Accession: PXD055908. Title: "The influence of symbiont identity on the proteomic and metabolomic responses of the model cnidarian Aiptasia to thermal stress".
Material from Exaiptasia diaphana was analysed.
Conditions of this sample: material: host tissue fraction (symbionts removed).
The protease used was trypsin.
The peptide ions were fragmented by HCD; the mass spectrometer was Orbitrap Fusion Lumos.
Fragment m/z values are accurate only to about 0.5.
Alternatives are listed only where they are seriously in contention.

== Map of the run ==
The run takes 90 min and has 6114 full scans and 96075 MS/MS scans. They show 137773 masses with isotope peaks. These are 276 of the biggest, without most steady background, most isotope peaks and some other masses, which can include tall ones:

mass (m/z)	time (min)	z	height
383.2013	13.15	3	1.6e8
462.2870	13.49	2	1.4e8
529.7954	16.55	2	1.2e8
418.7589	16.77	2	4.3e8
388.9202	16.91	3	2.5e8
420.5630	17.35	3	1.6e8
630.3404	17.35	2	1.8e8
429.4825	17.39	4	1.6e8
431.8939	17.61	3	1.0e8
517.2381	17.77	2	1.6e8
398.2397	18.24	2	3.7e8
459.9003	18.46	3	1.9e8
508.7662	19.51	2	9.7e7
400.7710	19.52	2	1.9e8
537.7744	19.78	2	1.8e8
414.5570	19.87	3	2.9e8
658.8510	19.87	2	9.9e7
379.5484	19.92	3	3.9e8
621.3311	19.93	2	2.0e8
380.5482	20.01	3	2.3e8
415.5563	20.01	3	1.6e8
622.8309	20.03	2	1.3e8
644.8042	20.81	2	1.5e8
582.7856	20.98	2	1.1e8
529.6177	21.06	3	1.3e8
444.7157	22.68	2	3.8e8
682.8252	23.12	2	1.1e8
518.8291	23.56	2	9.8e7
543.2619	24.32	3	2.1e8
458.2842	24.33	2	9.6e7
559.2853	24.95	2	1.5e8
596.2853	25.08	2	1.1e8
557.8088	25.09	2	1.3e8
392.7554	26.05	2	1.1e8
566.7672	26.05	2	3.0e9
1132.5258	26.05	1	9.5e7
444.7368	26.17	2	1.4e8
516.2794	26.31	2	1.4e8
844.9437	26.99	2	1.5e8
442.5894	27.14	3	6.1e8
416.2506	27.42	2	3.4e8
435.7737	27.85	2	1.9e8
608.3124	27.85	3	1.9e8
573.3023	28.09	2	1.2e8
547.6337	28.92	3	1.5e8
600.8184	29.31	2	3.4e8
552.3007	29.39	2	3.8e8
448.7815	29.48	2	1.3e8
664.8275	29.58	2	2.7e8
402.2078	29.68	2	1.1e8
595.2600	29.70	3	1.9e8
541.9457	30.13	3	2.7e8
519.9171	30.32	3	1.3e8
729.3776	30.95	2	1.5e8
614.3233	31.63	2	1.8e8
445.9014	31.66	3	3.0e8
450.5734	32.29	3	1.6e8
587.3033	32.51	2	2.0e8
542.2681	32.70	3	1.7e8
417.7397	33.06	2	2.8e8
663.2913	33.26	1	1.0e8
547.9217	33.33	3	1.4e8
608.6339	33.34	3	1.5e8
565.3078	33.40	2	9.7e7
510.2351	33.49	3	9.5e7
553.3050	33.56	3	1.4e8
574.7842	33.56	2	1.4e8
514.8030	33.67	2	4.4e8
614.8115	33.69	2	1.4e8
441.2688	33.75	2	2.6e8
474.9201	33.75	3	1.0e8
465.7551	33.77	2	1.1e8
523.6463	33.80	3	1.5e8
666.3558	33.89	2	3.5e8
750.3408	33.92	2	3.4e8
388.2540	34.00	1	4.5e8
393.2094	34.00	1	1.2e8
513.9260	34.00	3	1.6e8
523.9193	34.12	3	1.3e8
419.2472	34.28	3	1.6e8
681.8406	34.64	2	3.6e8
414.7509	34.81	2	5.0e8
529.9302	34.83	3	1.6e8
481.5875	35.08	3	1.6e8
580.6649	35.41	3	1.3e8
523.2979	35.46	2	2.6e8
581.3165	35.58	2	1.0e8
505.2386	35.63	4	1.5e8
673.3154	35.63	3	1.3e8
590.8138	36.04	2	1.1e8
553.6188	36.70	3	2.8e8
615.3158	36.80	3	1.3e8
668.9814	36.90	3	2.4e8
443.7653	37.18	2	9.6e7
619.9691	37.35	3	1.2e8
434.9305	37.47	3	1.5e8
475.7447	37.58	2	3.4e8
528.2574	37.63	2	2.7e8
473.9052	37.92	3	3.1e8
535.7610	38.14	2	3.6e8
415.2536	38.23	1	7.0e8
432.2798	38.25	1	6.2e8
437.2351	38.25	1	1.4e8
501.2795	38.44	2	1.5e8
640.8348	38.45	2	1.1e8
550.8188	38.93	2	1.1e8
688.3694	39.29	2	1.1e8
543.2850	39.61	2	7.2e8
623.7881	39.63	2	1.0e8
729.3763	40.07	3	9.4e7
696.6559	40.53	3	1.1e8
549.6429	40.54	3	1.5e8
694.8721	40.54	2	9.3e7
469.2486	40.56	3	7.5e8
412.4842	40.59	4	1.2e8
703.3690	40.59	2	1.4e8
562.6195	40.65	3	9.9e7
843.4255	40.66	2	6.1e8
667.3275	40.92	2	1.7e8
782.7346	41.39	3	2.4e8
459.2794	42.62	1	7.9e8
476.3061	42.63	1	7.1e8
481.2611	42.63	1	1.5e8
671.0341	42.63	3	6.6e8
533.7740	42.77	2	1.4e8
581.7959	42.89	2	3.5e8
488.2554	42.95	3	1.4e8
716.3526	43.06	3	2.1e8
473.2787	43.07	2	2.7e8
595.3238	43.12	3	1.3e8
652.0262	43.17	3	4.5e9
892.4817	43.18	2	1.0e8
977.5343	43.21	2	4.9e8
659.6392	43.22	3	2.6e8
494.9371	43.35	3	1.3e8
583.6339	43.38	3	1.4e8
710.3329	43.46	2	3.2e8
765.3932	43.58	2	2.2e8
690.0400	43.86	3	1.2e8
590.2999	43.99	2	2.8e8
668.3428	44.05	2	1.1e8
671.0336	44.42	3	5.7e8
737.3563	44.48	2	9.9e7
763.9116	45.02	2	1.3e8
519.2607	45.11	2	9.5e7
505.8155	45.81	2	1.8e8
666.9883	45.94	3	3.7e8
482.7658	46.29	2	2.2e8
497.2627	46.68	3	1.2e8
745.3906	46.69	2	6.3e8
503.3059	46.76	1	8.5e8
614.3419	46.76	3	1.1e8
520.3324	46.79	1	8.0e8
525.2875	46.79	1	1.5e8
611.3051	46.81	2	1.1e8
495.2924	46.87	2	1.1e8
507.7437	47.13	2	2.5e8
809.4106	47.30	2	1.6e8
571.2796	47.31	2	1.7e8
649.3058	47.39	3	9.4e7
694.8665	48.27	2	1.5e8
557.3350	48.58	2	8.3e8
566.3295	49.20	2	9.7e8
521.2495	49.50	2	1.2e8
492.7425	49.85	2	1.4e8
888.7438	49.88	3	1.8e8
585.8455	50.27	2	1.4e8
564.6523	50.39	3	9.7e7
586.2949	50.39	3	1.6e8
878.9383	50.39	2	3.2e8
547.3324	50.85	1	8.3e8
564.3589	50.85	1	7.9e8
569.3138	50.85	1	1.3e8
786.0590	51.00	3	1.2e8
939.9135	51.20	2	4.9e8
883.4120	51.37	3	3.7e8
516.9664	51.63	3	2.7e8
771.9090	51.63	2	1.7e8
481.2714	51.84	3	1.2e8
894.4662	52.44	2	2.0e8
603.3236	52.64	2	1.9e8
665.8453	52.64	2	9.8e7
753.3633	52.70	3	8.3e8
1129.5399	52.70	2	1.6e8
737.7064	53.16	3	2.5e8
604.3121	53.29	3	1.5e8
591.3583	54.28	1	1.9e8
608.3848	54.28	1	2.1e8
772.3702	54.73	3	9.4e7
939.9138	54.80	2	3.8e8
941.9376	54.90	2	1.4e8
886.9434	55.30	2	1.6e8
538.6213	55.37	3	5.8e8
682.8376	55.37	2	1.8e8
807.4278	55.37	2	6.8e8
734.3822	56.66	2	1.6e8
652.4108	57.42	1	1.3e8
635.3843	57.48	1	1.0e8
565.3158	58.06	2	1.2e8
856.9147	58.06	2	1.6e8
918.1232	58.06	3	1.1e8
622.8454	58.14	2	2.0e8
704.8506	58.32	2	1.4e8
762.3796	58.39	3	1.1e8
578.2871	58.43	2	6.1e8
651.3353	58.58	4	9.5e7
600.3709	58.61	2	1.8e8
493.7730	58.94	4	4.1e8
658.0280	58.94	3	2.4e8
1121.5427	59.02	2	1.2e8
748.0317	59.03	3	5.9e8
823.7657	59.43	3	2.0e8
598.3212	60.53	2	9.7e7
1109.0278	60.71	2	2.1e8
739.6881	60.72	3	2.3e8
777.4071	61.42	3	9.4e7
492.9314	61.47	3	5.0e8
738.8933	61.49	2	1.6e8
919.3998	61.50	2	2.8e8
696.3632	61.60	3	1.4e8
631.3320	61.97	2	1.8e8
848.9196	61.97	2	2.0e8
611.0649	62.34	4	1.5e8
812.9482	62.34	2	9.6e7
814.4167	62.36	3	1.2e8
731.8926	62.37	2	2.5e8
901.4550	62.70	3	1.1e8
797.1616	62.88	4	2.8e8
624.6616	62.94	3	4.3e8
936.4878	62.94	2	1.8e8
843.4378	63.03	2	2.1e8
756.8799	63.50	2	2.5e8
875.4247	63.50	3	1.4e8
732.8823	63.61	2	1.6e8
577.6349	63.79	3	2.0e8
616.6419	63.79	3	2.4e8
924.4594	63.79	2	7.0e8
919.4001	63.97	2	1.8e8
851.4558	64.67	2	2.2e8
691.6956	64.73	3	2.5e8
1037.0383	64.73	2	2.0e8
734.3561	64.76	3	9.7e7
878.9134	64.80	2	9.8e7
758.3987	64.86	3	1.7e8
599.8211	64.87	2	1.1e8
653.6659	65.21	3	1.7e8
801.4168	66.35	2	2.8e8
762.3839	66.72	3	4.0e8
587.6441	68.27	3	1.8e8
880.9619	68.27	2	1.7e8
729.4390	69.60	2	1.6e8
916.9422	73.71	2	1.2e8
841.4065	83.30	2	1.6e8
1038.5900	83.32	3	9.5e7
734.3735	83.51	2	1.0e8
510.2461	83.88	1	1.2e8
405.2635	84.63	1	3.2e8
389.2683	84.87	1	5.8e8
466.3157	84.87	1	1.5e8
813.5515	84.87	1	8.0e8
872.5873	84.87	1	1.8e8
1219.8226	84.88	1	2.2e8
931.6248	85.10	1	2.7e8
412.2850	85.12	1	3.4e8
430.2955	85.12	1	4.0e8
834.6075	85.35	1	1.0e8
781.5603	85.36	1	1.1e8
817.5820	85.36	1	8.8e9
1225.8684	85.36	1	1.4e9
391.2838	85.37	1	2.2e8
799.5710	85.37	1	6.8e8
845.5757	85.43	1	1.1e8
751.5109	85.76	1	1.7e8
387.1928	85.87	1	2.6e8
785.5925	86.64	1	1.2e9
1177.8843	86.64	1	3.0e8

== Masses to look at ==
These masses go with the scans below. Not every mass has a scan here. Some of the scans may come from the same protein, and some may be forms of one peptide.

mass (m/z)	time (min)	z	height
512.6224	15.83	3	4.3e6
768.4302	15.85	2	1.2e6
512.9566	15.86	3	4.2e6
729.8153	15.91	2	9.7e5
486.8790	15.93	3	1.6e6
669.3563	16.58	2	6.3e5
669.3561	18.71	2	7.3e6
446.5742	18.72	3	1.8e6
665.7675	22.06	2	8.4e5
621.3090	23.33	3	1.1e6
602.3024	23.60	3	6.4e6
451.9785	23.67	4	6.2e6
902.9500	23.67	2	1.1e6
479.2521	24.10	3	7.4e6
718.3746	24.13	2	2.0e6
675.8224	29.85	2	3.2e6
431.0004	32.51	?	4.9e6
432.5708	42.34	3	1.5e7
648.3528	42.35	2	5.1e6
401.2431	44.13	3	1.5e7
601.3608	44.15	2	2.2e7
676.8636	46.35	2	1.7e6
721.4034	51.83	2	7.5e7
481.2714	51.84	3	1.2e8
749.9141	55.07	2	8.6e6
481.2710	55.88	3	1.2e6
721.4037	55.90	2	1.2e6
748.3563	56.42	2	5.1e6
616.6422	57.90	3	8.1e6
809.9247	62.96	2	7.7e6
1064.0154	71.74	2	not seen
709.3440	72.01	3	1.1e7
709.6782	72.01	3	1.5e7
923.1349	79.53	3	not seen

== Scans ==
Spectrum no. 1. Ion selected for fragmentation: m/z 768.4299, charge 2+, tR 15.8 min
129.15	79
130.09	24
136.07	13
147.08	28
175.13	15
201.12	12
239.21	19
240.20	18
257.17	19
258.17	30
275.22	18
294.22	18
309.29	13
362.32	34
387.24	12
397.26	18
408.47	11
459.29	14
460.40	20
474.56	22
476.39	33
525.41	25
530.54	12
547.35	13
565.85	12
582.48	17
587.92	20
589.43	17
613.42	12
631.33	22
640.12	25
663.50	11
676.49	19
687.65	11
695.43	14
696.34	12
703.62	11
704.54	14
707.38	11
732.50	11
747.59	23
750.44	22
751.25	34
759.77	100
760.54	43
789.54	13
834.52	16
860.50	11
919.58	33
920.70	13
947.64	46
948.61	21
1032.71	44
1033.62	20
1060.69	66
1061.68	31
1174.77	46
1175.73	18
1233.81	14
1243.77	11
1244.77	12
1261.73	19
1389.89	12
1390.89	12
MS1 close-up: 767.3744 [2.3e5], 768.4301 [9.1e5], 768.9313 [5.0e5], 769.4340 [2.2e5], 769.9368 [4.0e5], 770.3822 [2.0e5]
Sequence: VRKYEASLINSQK, 99%
Protein: Uncharacterized protein (A0A913WWE5)
Matched peaks: y_1+ = 147.08, y_2+ = 275.22, y_3+ = 362.32, y_4+ = 476.39, y_5+ = 589.43, y_7+ = 789.54, y_8+ = 860.50, b_4+ = 547.35, b_5+ = 676.49, b_6+ = 747.59, b_7+ = 834.52, b_8+ = 947.64, b_8++ = 474.56, b_9+ = 1060.69, b_10+ = 1174.77, b_10++ = 587.92, b_11+ = 1261.73, b_12+ = 1389.89, y_1-H2O+ = 129.15, y_2-H2O+ = 257.17, y_4-NH3+ = 459.29, b_2-NH3+ = 239.21, b_11-H2O+ = 1243.77, b_11-NH3+ = 1244.77, a_11+ = 1233.81, parent-H2O++ = 759.77, Y immonium = 136.07, b_8+ isotope = 948.61, b_9+ isotope = 1061.68, b_10+ isotope = 1175.73, b_12+ isotope = 1390.89

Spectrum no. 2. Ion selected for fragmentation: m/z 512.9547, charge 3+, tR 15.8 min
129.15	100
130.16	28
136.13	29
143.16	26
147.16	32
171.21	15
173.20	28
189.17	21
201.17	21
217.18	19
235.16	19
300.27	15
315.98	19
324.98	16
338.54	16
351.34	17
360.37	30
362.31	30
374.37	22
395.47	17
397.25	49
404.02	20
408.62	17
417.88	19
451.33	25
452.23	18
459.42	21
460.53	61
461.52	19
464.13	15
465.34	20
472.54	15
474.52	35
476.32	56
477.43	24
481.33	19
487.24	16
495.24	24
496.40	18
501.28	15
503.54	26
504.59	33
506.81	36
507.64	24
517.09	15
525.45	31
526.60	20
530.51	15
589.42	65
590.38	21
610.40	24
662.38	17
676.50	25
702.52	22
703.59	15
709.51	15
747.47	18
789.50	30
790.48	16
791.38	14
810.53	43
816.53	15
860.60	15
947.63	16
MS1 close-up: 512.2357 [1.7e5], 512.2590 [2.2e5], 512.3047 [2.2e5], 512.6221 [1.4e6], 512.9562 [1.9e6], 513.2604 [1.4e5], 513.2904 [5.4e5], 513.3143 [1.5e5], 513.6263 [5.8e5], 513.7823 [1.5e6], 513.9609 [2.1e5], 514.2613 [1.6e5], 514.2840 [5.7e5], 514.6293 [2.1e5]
Sequence: VRKYEASLINSQK at M+1, 99%
Protein: Uncharacterized protein (A0A913WWE5)
Matched peaks: y_1+ = 147.16, y_3+ = 362.31, y_4+ = 476.32, y_5+ = 589.42, y_6+ = 702.52, y_7+ = 789.50, y_7++ = 395.47, y_8+ = 860.60, y_9++ = 495.24, b_5+ = 676.50, b_6+ = 747.47, b_6++ = 374.37, b_7++ = 417.88, b_8+ = 947.63, b_8++ = 474.52, b_7-H2O+ = 816.53, b_8-H2O++ = 465.34, parent-H2O+++ = 506.81, Y immonium = 136.13, y_4+ isotope = 477.43, y_5+ isotope = 590.38, y_7+ isotope = 790.48

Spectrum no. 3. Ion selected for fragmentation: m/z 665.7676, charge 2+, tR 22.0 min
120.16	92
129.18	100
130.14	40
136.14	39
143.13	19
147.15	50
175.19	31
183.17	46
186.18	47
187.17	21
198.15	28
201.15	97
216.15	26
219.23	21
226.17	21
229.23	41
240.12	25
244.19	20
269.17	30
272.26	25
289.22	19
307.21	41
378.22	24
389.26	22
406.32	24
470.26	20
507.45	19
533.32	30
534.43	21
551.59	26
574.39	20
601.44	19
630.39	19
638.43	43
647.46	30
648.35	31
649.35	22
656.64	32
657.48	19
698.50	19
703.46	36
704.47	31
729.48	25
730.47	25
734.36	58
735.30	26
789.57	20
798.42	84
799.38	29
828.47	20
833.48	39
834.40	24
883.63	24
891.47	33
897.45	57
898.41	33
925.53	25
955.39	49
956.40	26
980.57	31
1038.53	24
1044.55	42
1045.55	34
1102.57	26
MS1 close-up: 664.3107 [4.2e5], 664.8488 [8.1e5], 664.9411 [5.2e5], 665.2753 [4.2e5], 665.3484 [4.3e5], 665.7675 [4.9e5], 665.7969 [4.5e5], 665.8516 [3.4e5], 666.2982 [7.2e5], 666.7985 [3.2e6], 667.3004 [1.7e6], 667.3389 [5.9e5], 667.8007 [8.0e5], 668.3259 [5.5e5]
Sequence: EVFGDM[Oxidation]EEAC[Carbamidomethyl]K, 99%
Protein: Uncharacterized protein (A0A913WWE5)
Matched peaks: y_1+ = 147.15, y_2+ = 307.21, y_3+ = 378.22, y_7+ = 898.41, y_8+ = 955.39, y_9+ = 1102.57, y_10++ = 601.44, b_2+ = 229.23, y_1-H2O+ = 129.18, y_2-H2O+ = 289.22, a_2+ = 201.15, parent-H2O++ = 656.64, F immonium = 120.16, y_8+ isotope = 956.40

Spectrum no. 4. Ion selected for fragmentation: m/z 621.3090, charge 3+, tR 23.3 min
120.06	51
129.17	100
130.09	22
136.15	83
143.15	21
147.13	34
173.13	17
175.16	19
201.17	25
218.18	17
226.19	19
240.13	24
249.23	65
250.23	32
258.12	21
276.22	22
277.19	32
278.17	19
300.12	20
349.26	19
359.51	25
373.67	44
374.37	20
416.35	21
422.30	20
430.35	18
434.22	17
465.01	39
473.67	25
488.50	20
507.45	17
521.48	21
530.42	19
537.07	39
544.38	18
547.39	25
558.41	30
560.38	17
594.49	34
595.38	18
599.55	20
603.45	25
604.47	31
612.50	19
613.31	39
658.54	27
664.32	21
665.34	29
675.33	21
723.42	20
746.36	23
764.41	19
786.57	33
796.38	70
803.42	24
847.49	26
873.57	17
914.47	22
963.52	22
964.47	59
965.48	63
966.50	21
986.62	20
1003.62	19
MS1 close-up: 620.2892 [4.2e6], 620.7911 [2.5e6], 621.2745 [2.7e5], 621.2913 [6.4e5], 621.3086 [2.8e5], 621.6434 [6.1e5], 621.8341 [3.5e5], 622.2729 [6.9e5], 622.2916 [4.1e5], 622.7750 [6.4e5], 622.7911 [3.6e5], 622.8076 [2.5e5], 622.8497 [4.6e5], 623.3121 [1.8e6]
Sequence: GGGHGH[Carbamidomethyl]GEISLQQISEAK, 30%; alternatively GGGH[Carbamidomethyl]GHGEISLQQISEAK, 25%; alternatively [Carbamidomethyl]-GGGHGHGEISLQQISEAK, 15%
Protein: Uncharacterized protein (A0A913WWE5), if the peptide is right
Matched peaks (top candidate): y_1+ = 147.13, y_2+ = 218.18, y_4+ = 434.22, y_5+ = 547.39, y_6+ = 675.33, y_7+ = 803.42, y_9+ = 1003.62, b_6+ = 560.38, b_8+ = 746.36, b_8++ = 373.67, b_9++ = 430.35, b_10++ = 473.67, b_11++ = 530.42, b_12++ = 594.49, b_13++ = 658.54, y_1-H2O+ = 129.17, y_2-NH3+ = 201.17, b_11-H2O++ = 521.48

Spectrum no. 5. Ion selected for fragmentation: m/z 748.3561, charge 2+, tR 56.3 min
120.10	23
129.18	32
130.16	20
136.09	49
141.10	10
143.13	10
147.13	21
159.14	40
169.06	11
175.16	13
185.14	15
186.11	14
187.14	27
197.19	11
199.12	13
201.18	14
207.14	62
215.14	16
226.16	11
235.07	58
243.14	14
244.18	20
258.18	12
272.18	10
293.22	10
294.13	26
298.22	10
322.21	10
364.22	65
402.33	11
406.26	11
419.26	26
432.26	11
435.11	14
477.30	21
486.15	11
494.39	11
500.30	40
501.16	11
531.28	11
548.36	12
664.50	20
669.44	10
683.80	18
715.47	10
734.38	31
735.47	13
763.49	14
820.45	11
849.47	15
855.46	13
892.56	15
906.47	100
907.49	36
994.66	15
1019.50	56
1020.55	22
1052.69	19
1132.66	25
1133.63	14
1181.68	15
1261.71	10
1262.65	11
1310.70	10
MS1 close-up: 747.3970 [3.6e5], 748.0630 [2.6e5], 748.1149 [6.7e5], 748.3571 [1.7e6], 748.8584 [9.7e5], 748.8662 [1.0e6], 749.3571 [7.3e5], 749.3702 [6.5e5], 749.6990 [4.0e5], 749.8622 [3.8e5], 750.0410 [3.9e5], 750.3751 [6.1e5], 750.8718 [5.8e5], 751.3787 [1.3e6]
Sequence: AYELLGDWENSAK, 99%
Protein: STI1 domain-containing protein (A0A913XBE3)
Matched peaks: y_1+ = 147.13, y_4+ = 419.26, y_5+ = 548.36, y_6+ = 734.38, y_7+ = 849.47, y_8+ = 906.47, y_9+ = 1019.50, y_10+ = 1132.66, y_11+ = 1261.71, b_2+ = 235.07, b_3+ = 364.22, b_4+ = 477.30, y_1-H2O+ = 129.18, y_2-NH3+ = 201.18, y_5-NH3+ = 531.28, a_2+ = 207.14, Y immonium = 136.09, W immonium = 159.14, y_6+ isotope = 735.47, y_8+ isotope = 907.49, y_9+ isotope = 1020.55, y_10+ isotope = 1133.63

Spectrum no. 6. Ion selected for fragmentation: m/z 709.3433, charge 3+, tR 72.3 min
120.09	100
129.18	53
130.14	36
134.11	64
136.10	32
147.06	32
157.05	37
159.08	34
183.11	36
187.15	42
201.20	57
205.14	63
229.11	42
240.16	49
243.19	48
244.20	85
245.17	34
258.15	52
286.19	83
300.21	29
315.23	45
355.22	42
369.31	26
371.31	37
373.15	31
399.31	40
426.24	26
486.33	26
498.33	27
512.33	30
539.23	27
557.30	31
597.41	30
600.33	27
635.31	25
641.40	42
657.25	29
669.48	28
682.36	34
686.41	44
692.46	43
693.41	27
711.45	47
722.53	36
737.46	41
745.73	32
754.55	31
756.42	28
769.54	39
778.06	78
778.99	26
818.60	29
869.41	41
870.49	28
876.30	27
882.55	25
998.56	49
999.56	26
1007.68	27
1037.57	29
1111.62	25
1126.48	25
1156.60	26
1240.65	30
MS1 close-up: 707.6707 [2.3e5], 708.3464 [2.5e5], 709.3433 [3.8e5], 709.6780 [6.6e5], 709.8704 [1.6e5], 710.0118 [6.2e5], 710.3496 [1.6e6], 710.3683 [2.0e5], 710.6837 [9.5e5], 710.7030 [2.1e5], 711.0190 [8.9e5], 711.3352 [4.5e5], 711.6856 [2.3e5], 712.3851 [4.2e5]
Sequence: IDFDEQVNEWLHQVEPK, 99%
Protein: STI1 domain-containing protein (A0A913XBE3)
Matched peaks: y_1+ = 147.06, y_2+ = 244.20, y_3+ = 373.15, y_5+ = 600.33, y_6+ = 737.46, y_6++ = 369.31, y_13++ = 818.60, y_14++ = 876.30, b_2+ = 229.11, y_1-H2O+ = 129.18, b_11-H2O++ = 686.41, a_2+ = 201.20, F immonium = 120.09, W immonium = 159.08

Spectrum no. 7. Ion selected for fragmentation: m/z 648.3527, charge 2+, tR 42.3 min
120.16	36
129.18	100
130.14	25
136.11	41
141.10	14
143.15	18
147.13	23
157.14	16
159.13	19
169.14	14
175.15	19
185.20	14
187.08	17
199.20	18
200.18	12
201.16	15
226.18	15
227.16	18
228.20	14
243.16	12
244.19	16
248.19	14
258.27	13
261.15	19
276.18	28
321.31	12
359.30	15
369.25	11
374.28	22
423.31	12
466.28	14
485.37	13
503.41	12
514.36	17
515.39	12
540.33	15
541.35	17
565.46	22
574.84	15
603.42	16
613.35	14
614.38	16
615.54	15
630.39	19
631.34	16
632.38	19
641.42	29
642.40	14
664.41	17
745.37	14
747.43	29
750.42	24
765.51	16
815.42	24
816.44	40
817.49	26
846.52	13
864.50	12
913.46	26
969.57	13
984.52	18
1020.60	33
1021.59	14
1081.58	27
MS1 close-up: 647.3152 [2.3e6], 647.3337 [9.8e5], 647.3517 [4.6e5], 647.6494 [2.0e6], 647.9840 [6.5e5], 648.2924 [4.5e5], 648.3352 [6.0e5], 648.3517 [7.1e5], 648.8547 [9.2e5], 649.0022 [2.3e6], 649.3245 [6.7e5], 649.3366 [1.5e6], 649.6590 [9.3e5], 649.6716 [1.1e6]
Sequence: FKFQIEELNK, 99%
Protein: Uncharacterized protein (A0A913WWE5)
Matched peaks: y_1+ = 147.13, y_2+ = 261.15, y_3+ = 374.28, y_4+ = 503.41, y_5+ = 632.38, y_6+ = 745.37, y_8+ = 1020.60, y_9++ = 574.84, b_2+ = 276.18, b_3+ = 423.31, b_5+ = 664.41, y_1-H2O+ = 129.18, y_2-H2O+ = 243.16, y_2-NH3+ = 244.19, y_5-H2O+ = 614.38, b_2-H2O+ = 258.27, a_2+ = 248.19, y_8+ isotope = 1021.59

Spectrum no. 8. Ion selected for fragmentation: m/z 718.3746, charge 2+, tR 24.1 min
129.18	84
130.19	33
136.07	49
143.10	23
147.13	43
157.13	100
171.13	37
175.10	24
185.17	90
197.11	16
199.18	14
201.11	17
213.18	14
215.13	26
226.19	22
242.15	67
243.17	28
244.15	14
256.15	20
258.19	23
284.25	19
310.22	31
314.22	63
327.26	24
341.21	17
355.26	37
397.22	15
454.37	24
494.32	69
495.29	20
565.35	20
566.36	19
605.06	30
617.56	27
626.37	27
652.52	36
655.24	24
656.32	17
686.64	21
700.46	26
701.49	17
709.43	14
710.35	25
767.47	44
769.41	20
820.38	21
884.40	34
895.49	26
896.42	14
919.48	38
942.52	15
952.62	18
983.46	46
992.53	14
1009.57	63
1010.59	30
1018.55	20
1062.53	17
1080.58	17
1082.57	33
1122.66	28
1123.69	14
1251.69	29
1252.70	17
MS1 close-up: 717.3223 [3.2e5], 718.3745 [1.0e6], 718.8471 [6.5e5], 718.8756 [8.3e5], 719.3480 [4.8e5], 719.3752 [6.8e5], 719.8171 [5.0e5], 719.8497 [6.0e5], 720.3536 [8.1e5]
Sequence: AIEINKDSAPSYK, 99%
Protein: STI1 domain-containing protein (A0A913XBE3)
Matched peaks: y_1+ = 147.13, y_2+ = 310.22, y_3+ = 397.22, y_4+ = 494.32, y_5+ = 565.35, y_6+ = 652.52, y_7+ = 767.47, y_8+ = 895.49, y_9+ = 1009.57, y_10+ = 1122.66, y_11+ = 1251.69, y_11++ = 626.37, b_2+ = 185.17, b_3+ = 314.22, b_9+ = 942.52, y_1-H2O+ = 129.18, y_9-NH3+ = 992.53, y_11-H2O++ = 617.56, a_2+ = 157.13, parent-H2O++ = 709.43, Y immonium = 136.07, y_4+ isotope = 495.29, y_8+ isotope = 896.42, y_9+ isotope = 1010.59, y_10+ isotope = 1123.69, y_11+ isotope = 1252.70

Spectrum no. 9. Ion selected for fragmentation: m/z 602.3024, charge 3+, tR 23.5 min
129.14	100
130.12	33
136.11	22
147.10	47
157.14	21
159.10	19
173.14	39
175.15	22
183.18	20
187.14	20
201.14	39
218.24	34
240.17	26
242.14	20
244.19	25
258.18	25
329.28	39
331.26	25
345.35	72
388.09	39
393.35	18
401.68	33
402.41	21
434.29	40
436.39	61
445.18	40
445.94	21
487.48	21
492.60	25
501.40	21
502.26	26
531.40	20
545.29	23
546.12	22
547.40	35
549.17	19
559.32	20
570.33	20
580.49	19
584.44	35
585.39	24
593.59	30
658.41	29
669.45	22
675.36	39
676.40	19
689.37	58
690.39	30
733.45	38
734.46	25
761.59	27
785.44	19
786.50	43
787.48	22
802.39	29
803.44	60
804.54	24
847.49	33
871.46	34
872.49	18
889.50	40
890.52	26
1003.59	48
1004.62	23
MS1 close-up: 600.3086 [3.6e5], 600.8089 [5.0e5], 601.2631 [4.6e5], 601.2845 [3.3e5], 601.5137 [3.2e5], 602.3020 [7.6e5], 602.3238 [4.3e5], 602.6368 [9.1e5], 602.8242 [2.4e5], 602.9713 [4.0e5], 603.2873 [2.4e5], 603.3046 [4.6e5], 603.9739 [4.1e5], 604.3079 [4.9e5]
Sequence: GGGHGHGEISLQQISEAK, 99%
Protein: Uncharacterized protein (A0A913WWE5)
Matched peaks: y_1+ = 147.10, y_2+ = 218.24, y_4+ = 434.29, y_5+ = 547.40, y_6+ = 675.36, y_7+ = 803.44, y_9+ = 1003.59, b_8+ = 689.37, b_8++ = 345.35, b_9+ = 802.39, b_9++ = 401.68, b_10+ = 889.50, b_10++ = 445.18, y_1-H2O+ = 129.14, y_6-NH3+ = 658.41, b_10-H2O++ = 436.39, y_7-H2O+ or b_16-H2O++ = 785.44, y_6+ isotope = 676.40, b_8+ isotope = 690.39, y_7+ isotope = 804.54, b_10+ isotope = 890.52, y_9+ isotope = 1004.62

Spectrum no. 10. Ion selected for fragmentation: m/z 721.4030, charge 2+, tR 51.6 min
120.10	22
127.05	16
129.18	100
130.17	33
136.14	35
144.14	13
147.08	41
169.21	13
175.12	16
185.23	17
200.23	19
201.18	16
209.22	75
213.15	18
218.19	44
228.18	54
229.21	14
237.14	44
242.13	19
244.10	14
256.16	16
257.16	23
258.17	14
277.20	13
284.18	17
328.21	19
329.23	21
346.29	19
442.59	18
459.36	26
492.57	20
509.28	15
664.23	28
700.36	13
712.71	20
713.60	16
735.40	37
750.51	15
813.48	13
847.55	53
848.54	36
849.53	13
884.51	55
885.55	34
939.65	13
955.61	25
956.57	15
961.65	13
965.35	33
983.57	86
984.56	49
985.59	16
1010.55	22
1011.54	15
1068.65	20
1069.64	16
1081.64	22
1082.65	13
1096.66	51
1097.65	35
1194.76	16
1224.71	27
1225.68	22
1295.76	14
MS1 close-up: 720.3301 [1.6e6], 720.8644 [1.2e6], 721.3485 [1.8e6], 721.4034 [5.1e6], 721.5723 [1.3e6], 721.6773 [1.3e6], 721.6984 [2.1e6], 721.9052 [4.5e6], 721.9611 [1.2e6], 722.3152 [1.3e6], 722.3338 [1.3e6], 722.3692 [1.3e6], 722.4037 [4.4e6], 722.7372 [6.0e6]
Sequence: DALRDEIAVLQAK, 99%
Protein: Uncharacterized protein (A0A913WWE5)
Matched peaks: y_1+ = 147.08, y_2+ = 218.19, y_3+ = 346.29, y_4+ = 459.36, y_12++ = 664.23, b_6+ = 700.36, b_7+ = 813.48, b_8+ = 884.51, b_9+ = 983.57, b_10+ = 1096.66, b_11+ = 1224.71, b_12+ = 1295.76, y_1-H2O+ = 129.18, y_2-H2O+ = 200.23, y_3-H2O+ = 328.21, y_3-NH3+ = 329.23, b_2-H2O+ = 169.21, a_9+ = 955.61, a_10+ = 1068.65, parent-H2O++ = 712.71, b_8+ isotope = 885.55, b_9+ isotope = 984.56, b_10+ isotope = 1097.65, b_11+ isotope = 1225.68

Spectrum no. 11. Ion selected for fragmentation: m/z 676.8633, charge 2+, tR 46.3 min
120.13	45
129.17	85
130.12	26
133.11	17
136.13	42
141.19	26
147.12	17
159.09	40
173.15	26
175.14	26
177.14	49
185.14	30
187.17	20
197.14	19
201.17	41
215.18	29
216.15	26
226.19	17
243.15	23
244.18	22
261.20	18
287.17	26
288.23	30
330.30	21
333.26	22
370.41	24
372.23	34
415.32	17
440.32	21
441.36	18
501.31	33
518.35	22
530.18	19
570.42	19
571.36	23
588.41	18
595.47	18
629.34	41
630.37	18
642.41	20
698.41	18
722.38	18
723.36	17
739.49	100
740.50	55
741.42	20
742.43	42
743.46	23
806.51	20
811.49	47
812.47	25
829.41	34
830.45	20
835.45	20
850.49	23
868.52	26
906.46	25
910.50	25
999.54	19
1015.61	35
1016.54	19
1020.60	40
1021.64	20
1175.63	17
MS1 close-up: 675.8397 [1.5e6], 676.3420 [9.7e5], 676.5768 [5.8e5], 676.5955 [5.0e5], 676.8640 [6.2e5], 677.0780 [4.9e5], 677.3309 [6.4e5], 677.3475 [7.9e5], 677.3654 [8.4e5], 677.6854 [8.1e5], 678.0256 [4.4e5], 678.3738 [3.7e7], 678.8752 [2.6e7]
Sequence: [Carbamidomethyl]-FKFQIEELNK, 25%
Protein: Uncharacterized protein (A0A913WWE5), if the peptide is right
Matched peaks: y_1+ = 147.12, y_2+ = 261.20, y_8+ = 1020.60, b_2+ = 333.26, b_6+ = 850.49, y_1-H2O+ = 129.17, y_2-H2O+ = 243.15, a_1+ = 177.14, F immonium = 120.13, y_8+ isotope = 1021.64

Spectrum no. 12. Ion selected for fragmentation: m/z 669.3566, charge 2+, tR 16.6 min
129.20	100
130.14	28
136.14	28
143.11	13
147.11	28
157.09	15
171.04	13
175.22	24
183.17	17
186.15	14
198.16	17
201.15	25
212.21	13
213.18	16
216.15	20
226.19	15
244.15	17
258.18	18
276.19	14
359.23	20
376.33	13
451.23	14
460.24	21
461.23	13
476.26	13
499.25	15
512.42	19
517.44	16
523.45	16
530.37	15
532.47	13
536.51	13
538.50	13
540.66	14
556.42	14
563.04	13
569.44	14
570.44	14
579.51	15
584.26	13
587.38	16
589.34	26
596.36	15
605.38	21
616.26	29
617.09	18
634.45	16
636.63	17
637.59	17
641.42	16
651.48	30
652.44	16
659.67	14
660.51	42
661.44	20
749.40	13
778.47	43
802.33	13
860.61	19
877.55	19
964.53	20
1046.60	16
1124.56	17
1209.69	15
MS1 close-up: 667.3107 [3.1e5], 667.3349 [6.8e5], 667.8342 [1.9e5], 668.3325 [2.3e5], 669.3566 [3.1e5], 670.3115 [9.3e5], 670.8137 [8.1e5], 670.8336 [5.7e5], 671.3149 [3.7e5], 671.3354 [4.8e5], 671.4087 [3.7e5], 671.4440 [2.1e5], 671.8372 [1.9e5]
Compared with scan 1, the neutral mass is about 198.15 Da lighter. The peaks in common include scan 1's y_1+, y_4+, y_5+ and y_8+. Moved by the same mass: scan 1's b_8+ to 749.40 (b_6+ here).
Sequence: KYE[Carbamidomethyl]ASLINSQK, 70%
Protein: Uncharacterized protein (A0A913WWE5), if the peptide is right
Matched peaks: y_1+ = 147.11, y_4+ = 476.26, y_5+ = 589.34, y_8+ = 860.61, y_9+ = 1046.60, y_10+ = 1209.69, y_10++ = 605.38, b_6+ = 749.40, y_1-H2O+ = 129.20, y_2-NH3+ = 258.18, b_3-H2O+ = 460.24, b_4-NH3+ or b_9++ = 532.47, parent-H2O++ = 660.51, Y immonium = 136.14

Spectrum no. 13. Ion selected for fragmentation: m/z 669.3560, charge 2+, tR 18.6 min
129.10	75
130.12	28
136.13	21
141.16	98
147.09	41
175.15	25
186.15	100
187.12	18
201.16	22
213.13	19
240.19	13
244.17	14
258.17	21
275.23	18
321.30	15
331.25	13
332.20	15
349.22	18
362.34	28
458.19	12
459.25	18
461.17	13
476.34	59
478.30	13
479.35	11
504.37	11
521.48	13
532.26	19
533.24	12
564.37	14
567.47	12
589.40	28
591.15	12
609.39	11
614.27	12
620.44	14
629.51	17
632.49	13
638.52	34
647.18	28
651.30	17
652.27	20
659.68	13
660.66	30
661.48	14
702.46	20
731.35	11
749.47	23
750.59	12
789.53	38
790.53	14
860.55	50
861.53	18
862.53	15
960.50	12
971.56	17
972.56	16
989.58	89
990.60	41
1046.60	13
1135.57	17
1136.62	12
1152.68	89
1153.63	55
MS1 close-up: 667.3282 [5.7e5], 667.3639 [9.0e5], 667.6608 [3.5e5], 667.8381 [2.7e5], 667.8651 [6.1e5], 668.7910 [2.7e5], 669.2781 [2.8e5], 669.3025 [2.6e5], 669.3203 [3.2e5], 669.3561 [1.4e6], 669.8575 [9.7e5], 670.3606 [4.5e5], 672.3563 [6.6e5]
Relative to scan 1, this peptide measures about 198.15 Da lighter. The peaks in common include that scan's y_1+, y_2+, y_3+, y_4+, y_5+, y_7+ and y_8+. Moved by the same mass: that scan's b_4+ to 349.22 (b_2+ here), b_5+ to 478.30 (b_3+ here), b_8+ to 749.47 (b_6+ here).
Sequence: [Carbamidomethyl]-KYEASLINSQK, 90%
Protein: Uncharacterized protein (A0A913WWE5)
Matched peaks: y_1+ = 147.09, y_2+ = 275.23, y_3+ = 362.34, y_4+ = 476.34, y_5+ = 589.40, y_6+ = 702.46, y_7+ = 789.53, y_8+ = 860.55, y_9+ = 989.58, y_10+ = 1152.68, b_1+ = 186.15, b_2+ = 349.22, b_3+ = 478.30, b_6+ = 749.47, y_1-H2O+ = 129.10, y_2-NH3+ = 258.17, y_4-NH3+ = 459.25, y_9-H2O+ = 971.56, b_2-H2O+ = 331.25, b_2-NH3+ = 332.20, b_3-NH3+ = 461.17, b_4-NH3+ = 532.26, b_6-H2O+ = 731.35, b_9-NH3+ = 1046.60, a_2+ = 321.30, parent-H2O++ = 660.66, Y immonium = 136.13, b_6+ isotope = 750.59, y_7+ isotope = 790.53, y_8+ isotope = 861.53, y_9+ isotope = 990.60, y_10+ isotope = 1153.63

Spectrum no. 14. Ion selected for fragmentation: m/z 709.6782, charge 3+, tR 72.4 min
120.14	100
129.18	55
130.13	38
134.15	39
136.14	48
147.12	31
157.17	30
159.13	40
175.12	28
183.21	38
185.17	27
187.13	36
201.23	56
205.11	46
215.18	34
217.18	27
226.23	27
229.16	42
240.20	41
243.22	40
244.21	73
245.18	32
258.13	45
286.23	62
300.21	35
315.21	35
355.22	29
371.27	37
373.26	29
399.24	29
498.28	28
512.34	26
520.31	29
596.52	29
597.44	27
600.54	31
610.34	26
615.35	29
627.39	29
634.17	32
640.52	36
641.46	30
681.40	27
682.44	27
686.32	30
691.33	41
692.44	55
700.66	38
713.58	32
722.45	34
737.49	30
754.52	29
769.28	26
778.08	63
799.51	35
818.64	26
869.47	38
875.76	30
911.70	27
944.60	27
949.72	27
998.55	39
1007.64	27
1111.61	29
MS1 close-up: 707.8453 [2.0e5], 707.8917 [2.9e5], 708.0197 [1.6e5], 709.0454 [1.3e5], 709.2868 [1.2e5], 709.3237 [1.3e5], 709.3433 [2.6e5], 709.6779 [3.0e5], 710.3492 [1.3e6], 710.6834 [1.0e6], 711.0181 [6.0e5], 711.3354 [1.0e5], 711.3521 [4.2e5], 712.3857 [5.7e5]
Sequence: IDFDEQVNEWLHQVEPK at M+1, 99%
Protein: STI1 domain-containing protein (A0A913XBE3)
Matched peaks: y_1+ = 147.12, y_2+ = 244.21, y_3+ = 373.26, y_5+ = 600.54, y_6+ = 737.49, y_10++ = 640.52, y_13++ = 818.64, y_14++ = 875.76, y_15++ = 949.72, b_2+ = 229.16, y_1-H2O+ = 129.18, y_2-H2O+ = 226.23, y_3-H2O+ = 355.22, a_2+ = 201.23, F immonium = 120.14, W immonium = 159.13

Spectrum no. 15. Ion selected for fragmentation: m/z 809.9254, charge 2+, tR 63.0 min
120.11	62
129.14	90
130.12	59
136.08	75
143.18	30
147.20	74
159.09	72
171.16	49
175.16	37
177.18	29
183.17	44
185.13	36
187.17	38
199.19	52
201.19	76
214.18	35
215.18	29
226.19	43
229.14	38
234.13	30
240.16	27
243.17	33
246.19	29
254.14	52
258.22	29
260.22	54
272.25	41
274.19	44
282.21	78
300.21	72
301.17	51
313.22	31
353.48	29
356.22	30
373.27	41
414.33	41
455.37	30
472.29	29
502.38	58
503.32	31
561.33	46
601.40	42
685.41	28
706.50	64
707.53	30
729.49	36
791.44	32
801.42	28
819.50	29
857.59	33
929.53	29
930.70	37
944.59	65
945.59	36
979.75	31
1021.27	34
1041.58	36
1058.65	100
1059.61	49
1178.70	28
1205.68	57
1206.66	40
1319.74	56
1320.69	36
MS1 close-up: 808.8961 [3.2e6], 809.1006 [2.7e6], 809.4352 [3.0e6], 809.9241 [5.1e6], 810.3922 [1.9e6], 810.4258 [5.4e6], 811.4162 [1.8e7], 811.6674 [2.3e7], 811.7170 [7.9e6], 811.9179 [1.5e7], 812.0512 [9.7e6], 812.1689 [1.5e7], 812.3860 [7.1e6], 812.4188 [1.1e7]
Sequence: [Acetyl]-ASVNFNSQQVELLK, 99%
Protein: STI1 domain-containing protein (A0A913XBE3)
Matched peaks: y_1+ = 147.20, y_2+ = 260.22, y_3+ = 373.27, y_4+ = 502.38, y_5+ = 601.40, y_6+ = 729.49, y_7+ = 857.59, y_8+ = 944.59, y_9+ = 1058.65, y_10+ = 1205.68, y_11+ = 1319.74, b_2+ = 201.19, b_3+ = 300.21, b_4+ = 414.33, b_5+ = 561.33, y_1-H2O+ = 129.14, b_2-H2O+ = 183.17, b_3-H2O+ = 282.21, a_3+ = 272.25, F immonium = 120.11, y_8+ isotope = 945.59, y_9+ isotope = 1059.61, y_10+ isotope = 1206.66, y_11+ isotope = 1320.69

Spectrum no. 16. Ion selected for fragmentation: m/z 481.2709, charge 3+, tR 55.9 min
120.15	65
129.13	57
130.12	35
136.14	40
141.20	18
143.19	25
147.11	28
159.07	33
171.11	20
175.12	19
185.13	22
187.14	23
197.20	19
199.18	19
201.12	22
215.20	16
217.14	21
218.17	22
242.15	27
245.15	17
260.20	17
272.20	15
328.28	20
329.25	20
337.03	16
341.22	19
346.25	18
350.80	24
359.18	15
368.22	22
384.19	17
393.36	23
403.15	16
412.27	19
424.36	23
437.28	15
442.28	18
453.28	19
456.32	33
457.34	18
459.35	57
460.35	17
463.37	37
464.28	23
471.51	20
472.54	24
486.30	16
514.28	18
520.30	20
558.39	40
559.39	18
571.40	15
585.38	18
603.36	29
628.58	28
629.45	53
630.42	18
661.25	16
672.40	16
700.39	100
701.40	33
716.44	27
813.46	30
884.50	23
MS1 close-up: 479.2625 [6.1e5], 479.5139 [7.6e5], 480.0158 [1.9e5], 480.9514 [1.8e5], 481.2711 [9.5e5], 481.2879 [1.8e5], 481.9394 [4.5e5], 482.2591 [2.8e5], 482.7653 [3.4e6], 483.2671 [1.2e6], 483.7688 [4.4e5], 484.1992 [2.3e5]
The same neutral mass as scan 10, in a different charge state, but 4 min later. Shared peaks include scan 10's b_6+, b_7+, b_8+, y_1+, y_2+, y_3+ and y_4+.
Sequence: DALRDEIAVLQAK, 99%
Protein: Uncharacterized protein (A0A913WWE5)
Matched peaks: y_1+ = 147.11, y_2+ = 218.17, y_3+ = 346.25, y_4+ = 459.35, y_5+ = 558.39, y_6+ = 629.45, y_11++ = 628.58, b_2+ = 187.14, b_4+ = 456.32, b_5+ = 571.40, b_6+ = 700.39, b_6++ = 350.80, b_7+ = 813.46, b_8+ = 884.50, y_1-H2O+ = 129.13, y_2-NH3+ = 201.12, y_3-H2O+ = 328.28, y_4-NH3+ = 442.28, a_2+ = 159.07, a_3+ = 272.20, y_4+ isotope = 460.35, y_5+ isotope = 559.39, y_6+ isotope = 630.42, b_6+ isotope = 701.40

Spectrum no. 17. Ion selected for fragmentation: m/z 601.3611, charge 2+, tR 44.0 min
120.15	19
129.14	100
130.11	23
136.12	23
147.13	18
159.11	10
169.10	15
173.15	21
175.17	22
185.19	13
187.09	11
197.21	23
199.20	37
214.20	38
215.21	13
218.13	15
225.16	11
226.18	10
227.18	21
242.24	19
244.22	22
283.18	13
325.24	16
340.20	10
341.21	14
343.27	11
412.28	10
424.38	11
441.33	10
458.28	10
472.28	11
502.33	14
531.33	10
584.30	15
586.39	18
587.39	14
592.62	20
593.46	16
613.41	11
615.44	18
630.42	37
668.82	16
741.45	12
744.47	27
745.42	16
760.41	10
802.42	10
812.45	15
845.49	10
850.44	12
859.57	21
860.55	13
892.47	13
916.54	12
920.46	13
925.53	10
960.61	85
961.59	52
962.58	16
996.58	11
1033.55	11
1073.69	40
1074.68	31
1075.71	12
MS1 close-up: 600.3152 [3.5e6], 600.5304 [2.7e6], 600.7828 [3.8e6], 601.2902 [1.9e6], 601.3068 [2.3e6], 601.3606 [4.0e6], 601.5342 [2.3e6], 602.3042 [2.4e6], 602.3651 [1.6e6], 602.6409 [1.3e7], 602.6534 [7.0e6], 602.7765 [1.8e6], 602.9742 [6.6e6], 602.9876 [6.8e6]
Sequence: KLTDELTLIR, 99%
Protein: Uncharacterized protein (A0A913WWE5)
Matched peaks: y_1+ = 175.17, y_4+ = 502.33, y_5+ = 615.44, y_6+ = 744.47, y_7+ = 859.57, y_8+ = 960.61, y_9+ = 1073.69, b_2+ = 242.24, b_3+ = 343.27, b_4+ = 458.28, b_2-NH3+ = 225.16, b_3-H2O+ = 325.24, b_4-NH3+ = 441.33, a_2+ = 214.20, parent-H2O++ = 592.62, y_6+ isotope = 745.42, y_7+ isotope = 860.55, y_8+ isotope = 961.59, y_9+ isotope = 1074.68

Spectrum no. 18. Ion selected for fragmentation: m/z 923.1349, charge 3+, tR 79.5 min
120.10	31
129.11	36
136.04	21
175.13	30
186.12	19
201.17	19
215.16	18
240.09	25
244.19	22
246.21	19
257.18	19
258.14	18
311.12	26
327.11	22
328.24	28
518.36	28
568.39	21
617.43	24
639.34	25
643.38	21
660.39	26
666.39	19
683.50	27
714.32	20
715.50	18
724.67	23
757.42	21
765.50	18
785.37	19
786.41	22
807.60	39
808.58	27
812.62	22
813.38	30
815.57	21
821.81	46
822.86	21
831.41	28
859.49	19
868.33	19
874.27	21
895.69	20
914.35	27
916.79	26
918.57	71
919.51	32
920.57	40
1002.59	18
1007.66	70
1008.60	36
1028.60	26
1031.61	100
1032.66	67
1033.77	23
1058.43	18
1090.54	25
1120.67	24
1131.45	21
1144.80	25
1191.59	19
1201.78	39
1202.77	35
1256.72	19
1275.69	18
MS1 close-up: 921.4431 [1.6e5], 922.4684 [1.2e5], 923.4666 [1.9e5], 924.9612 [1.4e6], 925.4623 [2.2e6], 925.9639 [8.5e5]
Sequence: QQAQEAM[Oxidation]SEGKLEEAISLFTEAIVK at M+1, 90%
Protein: STI1 domain-containing protein (A0A913XBE3)
Matched peaks: y_2+ = 246.21, y_6+ = 660.39, y_7+ = 807.60, y_8+ = 920.57, y_9+ = 1007.66, y_10+ = 1120.67, b_2+ = 257.18, b_3+ = 328.24, b_5-NH3+ = 568.39, b_6-NH3+ = 639.34, b_7-H2O+ = 785.37, b_7-NH3+ = 786.41, b_10-H2O+ = 1058.43, y_1-H2O+ or b_2++ = 129.11, F immonium = 120.10, y_9+ isotope = 1008.60

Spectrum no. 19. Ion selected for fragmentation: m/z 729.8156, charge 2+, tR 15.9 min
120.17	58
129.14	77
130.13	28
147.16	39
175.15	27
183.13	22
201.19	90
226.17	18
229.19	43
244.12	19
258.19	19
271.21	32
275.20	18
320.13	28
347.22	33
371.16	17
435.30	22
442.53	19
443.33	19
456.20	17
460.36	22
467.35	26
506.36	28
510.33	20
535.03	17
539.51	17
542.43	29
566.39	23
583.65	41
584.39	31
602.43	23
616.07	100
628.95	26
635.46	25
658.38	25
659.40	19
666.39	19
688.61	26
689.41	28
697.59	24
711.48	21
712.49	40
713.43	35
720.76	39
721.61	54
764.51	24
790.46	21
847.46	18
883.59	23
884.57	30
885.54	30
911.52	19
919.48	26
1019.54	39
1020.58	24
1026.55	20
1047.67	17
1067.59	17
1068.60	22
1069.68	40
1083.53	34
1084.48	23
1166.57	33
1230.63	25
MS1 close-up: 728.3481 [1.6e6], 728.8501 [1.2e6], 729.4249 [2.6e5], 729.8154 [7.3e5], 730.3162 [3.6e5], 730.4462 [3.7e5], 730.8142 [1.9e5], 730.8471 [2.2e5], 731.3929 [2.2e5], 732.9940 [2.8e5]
Against scan 3, the neutral mass is about 128.10 Da heavier. The peaks in common include that scan's b_2+ and y_1+. Shifted by that mass: scan 3's y_2+ to 435.30 (y_3+ here), y_3+ to 506.36 (y_4+ here), y_7+ to 1026.55 (y_8+ here), y_8+ to 1083.53 (y_9+ here), y_9+ to 1230.63 (y_10+ here).
Sequence: EVFGDM[Oxidation]EEAC[Carbamidomethyl]KK, 99%
Protein: Uncharacterized protein (A0A913WWE5)
Matched peaks: y_1+ = 147.16, y_2+ = 275.20, y_3+ = 435.30, y_4+ = 506.36, y_5+ = 635.46, y_6+ = 764.51, y_7+ = 911.52, y_7++ = 456.20, y_8+ = 1026.55, y_9+ = 1083.53, y_9++ = 542.43, y_10+ = 1230.63, y_10++ = 616.07, b_2+ = 229.19, y_1-H2O+ = 129.14, y_2-NH3+ = 258.19, b_10-H2O+ = 1166.57, a_2+ = 201.19, parent-H2O++ = 720.76, F immonium = 120.17, y_9+ isotope = 1084.48

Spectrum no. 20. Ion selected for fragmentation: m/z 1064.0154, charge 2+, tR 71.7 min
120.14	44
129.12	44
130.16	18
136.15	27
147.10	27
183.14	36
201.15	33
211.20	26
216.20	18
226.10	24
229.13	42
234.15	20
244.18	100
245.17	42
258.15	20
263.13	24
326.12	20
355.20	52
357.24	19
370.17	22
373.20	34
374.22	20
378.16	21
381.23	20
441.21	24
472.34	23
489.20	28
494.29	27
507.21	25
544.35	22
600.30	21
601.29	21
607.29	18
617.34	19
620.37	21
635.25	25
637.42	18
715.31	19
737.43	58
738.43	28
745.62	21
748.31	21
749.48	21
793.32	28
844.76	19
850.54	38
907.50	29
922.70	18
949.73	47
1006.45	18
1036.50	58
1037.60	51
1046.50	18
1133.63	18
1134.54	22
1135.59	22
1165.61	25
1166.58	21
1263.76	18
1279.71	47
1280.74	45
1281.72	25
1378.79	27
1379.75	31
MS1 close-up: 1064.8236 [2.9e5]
Sequence: IDFDEQVNEWLHQVEPK at M+1, 99%
Protein: STI1 domain-containing protein (A0A913XBE3)
Matched peaks: y_1+ = 147.10, y_2+ = 244.18, y_3+ = 373.20, y_4+ = 472.34, y_5+ = 600.30, y_6+ = 737.43, y_7+ = 850.54, y_8+ = 1036.50, y_9+ = 1165.61, y_10+ = 1279.71, y_11+ = 1378.79, y_15++ = 949.73, b_2+ = 229.13, b_5+ = 620.37, b_6+ = 748.31, y_1-H2O+ = 129.12, y_2-H2O+ = 226.10, y_3-H2O+ = 355.20, b_2-H2O+ = 211.20, a_2+ = 201.15, F immonium = 120.14, y_6+ isotope = 738.43, y_9+ isotope = 1166.58, y_10+ isotope = 1280.74

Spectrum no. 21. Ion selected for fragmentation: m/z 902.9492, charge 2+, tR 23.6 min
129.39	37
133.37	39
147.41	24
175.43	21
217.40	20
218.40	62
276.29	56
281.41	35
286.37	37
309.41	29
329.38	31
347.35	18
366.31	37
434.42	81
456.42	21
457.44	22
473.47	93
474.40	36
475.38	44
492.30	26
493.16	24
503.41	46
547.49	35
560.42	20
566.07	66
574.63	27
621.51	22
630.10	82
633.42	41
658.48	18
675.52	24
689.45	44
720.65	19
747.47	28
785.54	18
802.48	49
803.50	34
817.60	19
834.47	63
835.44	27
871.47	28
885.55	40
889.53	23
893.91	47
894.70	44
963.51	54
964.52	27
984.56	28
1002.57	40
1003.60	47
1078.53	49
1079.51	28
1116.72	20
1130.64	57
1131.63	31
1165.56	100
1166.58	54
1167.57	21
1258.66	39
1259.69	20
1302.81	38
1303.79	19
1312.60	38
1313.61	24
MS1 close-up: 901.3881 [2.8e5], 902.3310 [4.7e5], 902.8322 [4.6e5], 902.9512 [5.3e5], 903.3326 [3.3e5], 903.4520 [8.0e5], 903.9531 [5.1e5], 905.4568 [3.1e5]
Same neutral mass as scan 9, at another charge and at about the same time. The peaks in common include scan 9's b_9+, b_10+, y_1+, y_2+, y_4+, y_5+, y_6+ and y_9+.
Sequence: GGGHGHGEISLQQISEAK, 99%
Protein: Uncharacterized protein (A0A913WWE5)
Matched peaks: y_1+ = 147.41, y_2+ = 218.40, y_3+ = 347.35, y_4+ = 434.42, y_5+ = 547.49, y_6+ = 675.52, y_9+ = 1003.60, y_10+ = 1116.72, y_12+ = 1302.81, y_13++ = 720.65, y_15++ = 817.60, b_4+ = 309.41, b_5+ = 366.31, b_6+ = 503.41, b_7+ = 560.42, b_8+ = 689.45, b_9+ = 802.48, b_10+ = 889.53, b_11+ = 1002.57, b_12+ = 1130.64, b_12++ = 566.07, b_13+ = 1258.66, b_13++ = 630.10, y_6-NH3+ = 658.48, b_10-H2O+ = 871.47, b_11-H2O+ = 984.56, parent-H2O++ = 893.91, b_12+ isotope = 1131.63, b_13+ isotope = 1259.69, y_12+ isotope = 1303.79

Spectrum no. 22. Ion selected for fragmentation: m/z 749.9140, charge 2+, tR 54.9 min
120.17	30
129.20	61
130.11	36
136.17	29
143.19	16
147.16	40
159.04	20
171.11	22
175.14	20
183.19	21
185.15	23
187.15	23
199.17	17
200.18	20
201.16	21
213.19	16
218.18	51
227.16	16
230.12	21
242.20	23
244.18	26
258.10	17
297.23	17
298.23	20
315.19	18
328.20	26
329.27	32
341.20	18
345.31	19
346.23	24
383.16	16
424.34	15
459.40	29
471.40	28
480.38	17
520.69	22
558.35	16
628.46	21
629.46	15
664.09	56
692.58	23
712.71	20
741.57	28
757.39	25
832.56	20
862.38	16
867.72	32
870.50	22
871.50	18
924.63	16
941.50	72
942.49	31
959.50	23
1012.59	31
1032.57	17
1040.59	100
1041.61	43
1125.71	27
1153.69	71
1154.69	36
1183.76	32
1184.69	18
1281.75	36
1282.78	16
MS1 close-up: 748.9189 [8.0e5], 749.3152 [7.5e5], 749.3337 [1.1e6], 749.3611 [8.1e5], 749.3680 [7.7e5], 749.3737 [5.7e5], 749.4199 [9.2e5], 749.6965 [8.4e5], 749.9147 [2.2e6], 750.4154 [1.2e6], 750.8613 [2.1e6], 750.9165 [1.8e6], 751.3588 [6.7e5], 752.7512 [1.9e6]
Sequence: [Carbamidomethyl]-DALRDEIAVLQAK, 30%; alternatively D[Carbamidomethyl]ALRDEIAVLQAK, 20%; alternatively DALRD[Carbamidomethyl]EIAVLQAK, 10%
Protein: Uncharacterized protein (A0A913WWE5), if the peptide is right
Matched peaks (top candidate): y_1+ = 147.16, y_2+ = 218.18, y_3+ = 346.23, y_4+ = 459.40, y_5+ = 558.35, y_6+ = 629.46, y_12++ = 664.09, b_2+ = 244.18, b_6+ = 757.39, b_7+ = 870.50, b_8+ = 941.50, b_8++ = 471.40, b_9+ = 1040.59, b_10+ = 1153.69, b_11+ = 1281.75, y_1-H2O+ = 129.20, y_2-H2O+ = 200.18, y_2-NH3+ = 201.16, y_3-H2O+ = 328.20, a_3+ = 329.27, b_5+ or y_11++ = 628.46, y_10-NH3+ or a_10+ = 1125.71, b_8+ isotope = 942.49, b_9+ isotope = 1041.61, b_10+ isotope = 1154.69, b_11+ isotope = 1282.78

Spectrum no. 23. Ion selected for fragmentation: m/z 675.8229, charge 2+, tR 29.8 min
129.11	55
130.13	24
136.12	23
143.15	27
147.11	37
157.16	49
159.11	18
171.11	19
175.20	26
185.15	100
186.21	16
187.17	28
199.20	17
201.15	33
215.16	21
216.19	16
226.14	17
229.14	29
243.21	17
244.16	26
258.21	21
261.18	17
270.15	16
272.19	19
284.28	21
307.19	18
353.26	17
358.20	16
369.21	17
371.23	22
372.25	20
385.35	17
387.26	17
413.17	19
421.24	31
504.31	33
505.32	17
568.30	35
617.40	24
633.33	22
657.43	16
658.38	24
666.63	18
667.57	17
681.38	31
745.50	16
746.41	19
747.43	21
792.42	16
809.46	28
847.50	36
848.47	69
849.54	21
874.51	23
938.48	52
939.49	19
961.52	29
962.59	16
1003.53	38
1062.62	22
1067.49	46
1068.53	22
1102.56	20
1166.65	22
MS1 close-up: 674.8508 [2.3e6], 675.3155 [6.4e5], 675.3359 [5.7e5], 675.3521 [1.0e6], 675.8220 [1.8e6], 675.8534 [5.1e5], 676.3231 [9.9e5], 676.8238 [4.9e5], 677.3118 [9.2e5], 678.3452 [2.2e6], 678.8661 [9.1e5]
Sequence: LAVEEQLM[Oxidation]NC[Carbamidomethyl]K, 99%
Protein: Uncharacterized protein (A0A913WWE5)
Matched peaks: y_1+ = 147.11, y_2+ = 307.19, y_3+ = 421.24, y_4+ = 568.30, y_5+ = 681.38, y_6+ = 809.46, y_7+ = 938.48, y_8+ = 1067.49, y_9+ = 1166.65, b_2+ = 185.15, b_3+ = 284.28, b_4+ = 413.17, y_1-H2O+ = 129.11, y_6-NH3+ = 792.42, a_2+ = 157.16, a_4+ = 385.35, y_7+ isotope = 939.49, y_8+ isotope = 1068.53

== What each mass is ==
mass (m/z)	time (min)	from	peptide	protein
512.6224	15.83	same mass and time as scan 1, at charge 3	VRKYEASLINSQK	Uncharacterized protein (A0A913WWE5)
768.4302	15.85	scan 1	VRKYEASLINSQK	Uncharacterized protein (A0A913WWE5)
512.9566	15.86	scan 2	VRKYEASLINSQK at M+1	Uncharacterized protein (A0A913WWE5)
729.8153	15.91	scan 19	EVFGDM[Oxidation]EEAC[Carbamidomethyl]KK	Uncharacterized protein (A0A913WWE5)
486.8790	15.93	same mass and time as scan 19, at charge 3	EVFGDM[Oxidation]EEAC[Carbamidomethyl]KK	Uncharacterized protein (A0A913WWE5)
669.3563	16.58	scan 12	KYE[Carbamidomethyl]ASLINSQK (uncertain)	Uncharacterized protein (A0A913WWE5), if the peptide is right
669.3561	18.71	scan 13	[Carbamidomethyl]-KYEASLINSQK	Uncharacterized protein (A0A913WWE5)
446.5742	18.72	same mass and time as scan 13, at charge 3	[Carbamidomethyl]-KYEASLINSQK	Uncharacterized protein (A0A913WWE5)
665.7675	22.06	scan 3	EVFGDM[Oxidation]EEAC[Carbamidomethyl]K	Uncharacterized protein (A0A913WWE5)
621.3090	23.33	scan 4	GGGHGH[Carbamidomethyl]GEISLQQISEAK (only a guess)	Uncharacterized protein (A0A913WWE5), if the peptide is right
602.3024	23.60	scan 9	GGGHGHGEISLQQISEAK	Uncharacterized protein (A0A913WWE5)
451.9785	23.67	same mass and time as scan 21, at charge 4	GGGHGHGEISLQQISEAK	Uncharacterized protein (A0A913WWE5)
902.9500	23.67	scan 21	GGGHGHGEISLQQISEAK	Uncharacterized protein (A0A913WWE5)
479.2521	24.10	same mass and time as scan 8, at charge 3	AIEINKDSAPSYK	STI1 domain-containing protein (A0A913XBE3)
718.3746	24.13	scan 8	AIEINKDSAPSYK	STI1 domain-containing protein (A0A913XBE3)
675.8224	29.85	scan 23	LAVEEQLM[Oxidation]NC[Carbamidomethyl]K	Uncharacterized protein (A0A913WWE5)
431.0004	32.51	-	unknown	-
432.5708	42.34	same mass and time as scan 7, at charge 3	FKFQIEELNK	Uncharacterized protein (A0A913WWE5)
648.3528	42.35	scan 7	FKFQIEELNK	Uncharacterized protein (A0A913WWE5)
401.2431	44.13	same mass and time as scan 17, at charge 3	KLTDELTLIR	Uncharacterized protein (A0A913WWE5)
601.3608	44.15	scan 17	KLTDELTLIR	Uncharacterized protein (A0A913WWE5)
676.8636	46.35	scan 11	[Carbamidomethyl]-FKFQIEELNK (only a guess)	Uncharacterized protein (A0A913WWE5), if the peptide is right
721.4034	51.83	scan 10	DALRDEIAVLQAK	Uncharacterized protein (A0A913WWE5)
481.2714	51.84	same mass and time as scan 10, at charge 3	DALRDEIAVLQAK	Uncharacterized protein (A0A913WWE5)
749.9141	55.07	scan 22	[Carbamidomethyl]-DALRDEIAVLQAK (only a guess)	Uncharacterized protein (A0A913WWE5), if the peptide is right
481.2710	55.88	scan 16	DALRDEIAVLQAK	Uncharacterized protein (A0A913WWE5)
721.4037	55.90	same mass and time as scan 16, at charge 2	DALRDEIAVLQAK	Uncharacterized protein (A0A913WWE5)
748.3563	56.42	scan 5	AYELLGDWENSAK	STI1 domain-containing protein (A0A913XBE3)
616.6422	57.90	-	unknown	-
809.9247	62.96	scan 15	[Acetyl]-ASVNFNSQQVELLK	STI1 domain-containing protein (A0A913XBE3)
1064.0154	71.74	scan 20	IDFDEQVNEWLHQVEPK at M+1	STI1 domain-containing protein (A0A913XBE3)
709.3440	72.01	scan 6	IDFDEQVNEWLHQVEPK	STI1 domain-containing protein (A0A913XBE3)
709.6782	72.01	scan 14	IDFDEQVNEWLHQVEPK at M+1	STI1 domain-containing protein (A0A913XBE3)
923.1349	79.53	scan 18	QQAQEAM[Oxidation]SEGKLEEAISLFTEAIVK at M+1	STI1 domain-containing protein (A0A913XBE3)

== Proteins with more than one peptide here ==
- Scans 1, 2, 3, 7, 9, 10, 13, 16, 17, 19, 21 and 23: 9 peptides of Uncharacterized protein (A0A913WWE5). These scans cover residues 40-79, 100-110, 115-124, 209-221 and 247-259 of its 2825 residues. Scans 4, 11, 12 and 22 may belong here too.
- Scans 5, 6, 8, 14, 15, 18 and 20: 5 peptides of STI1 domain-containing protein (A0A913XBE3). These scans cover residues 2-15, 132-156, 187-199, 204-216 and 224-240 of its 452 residues.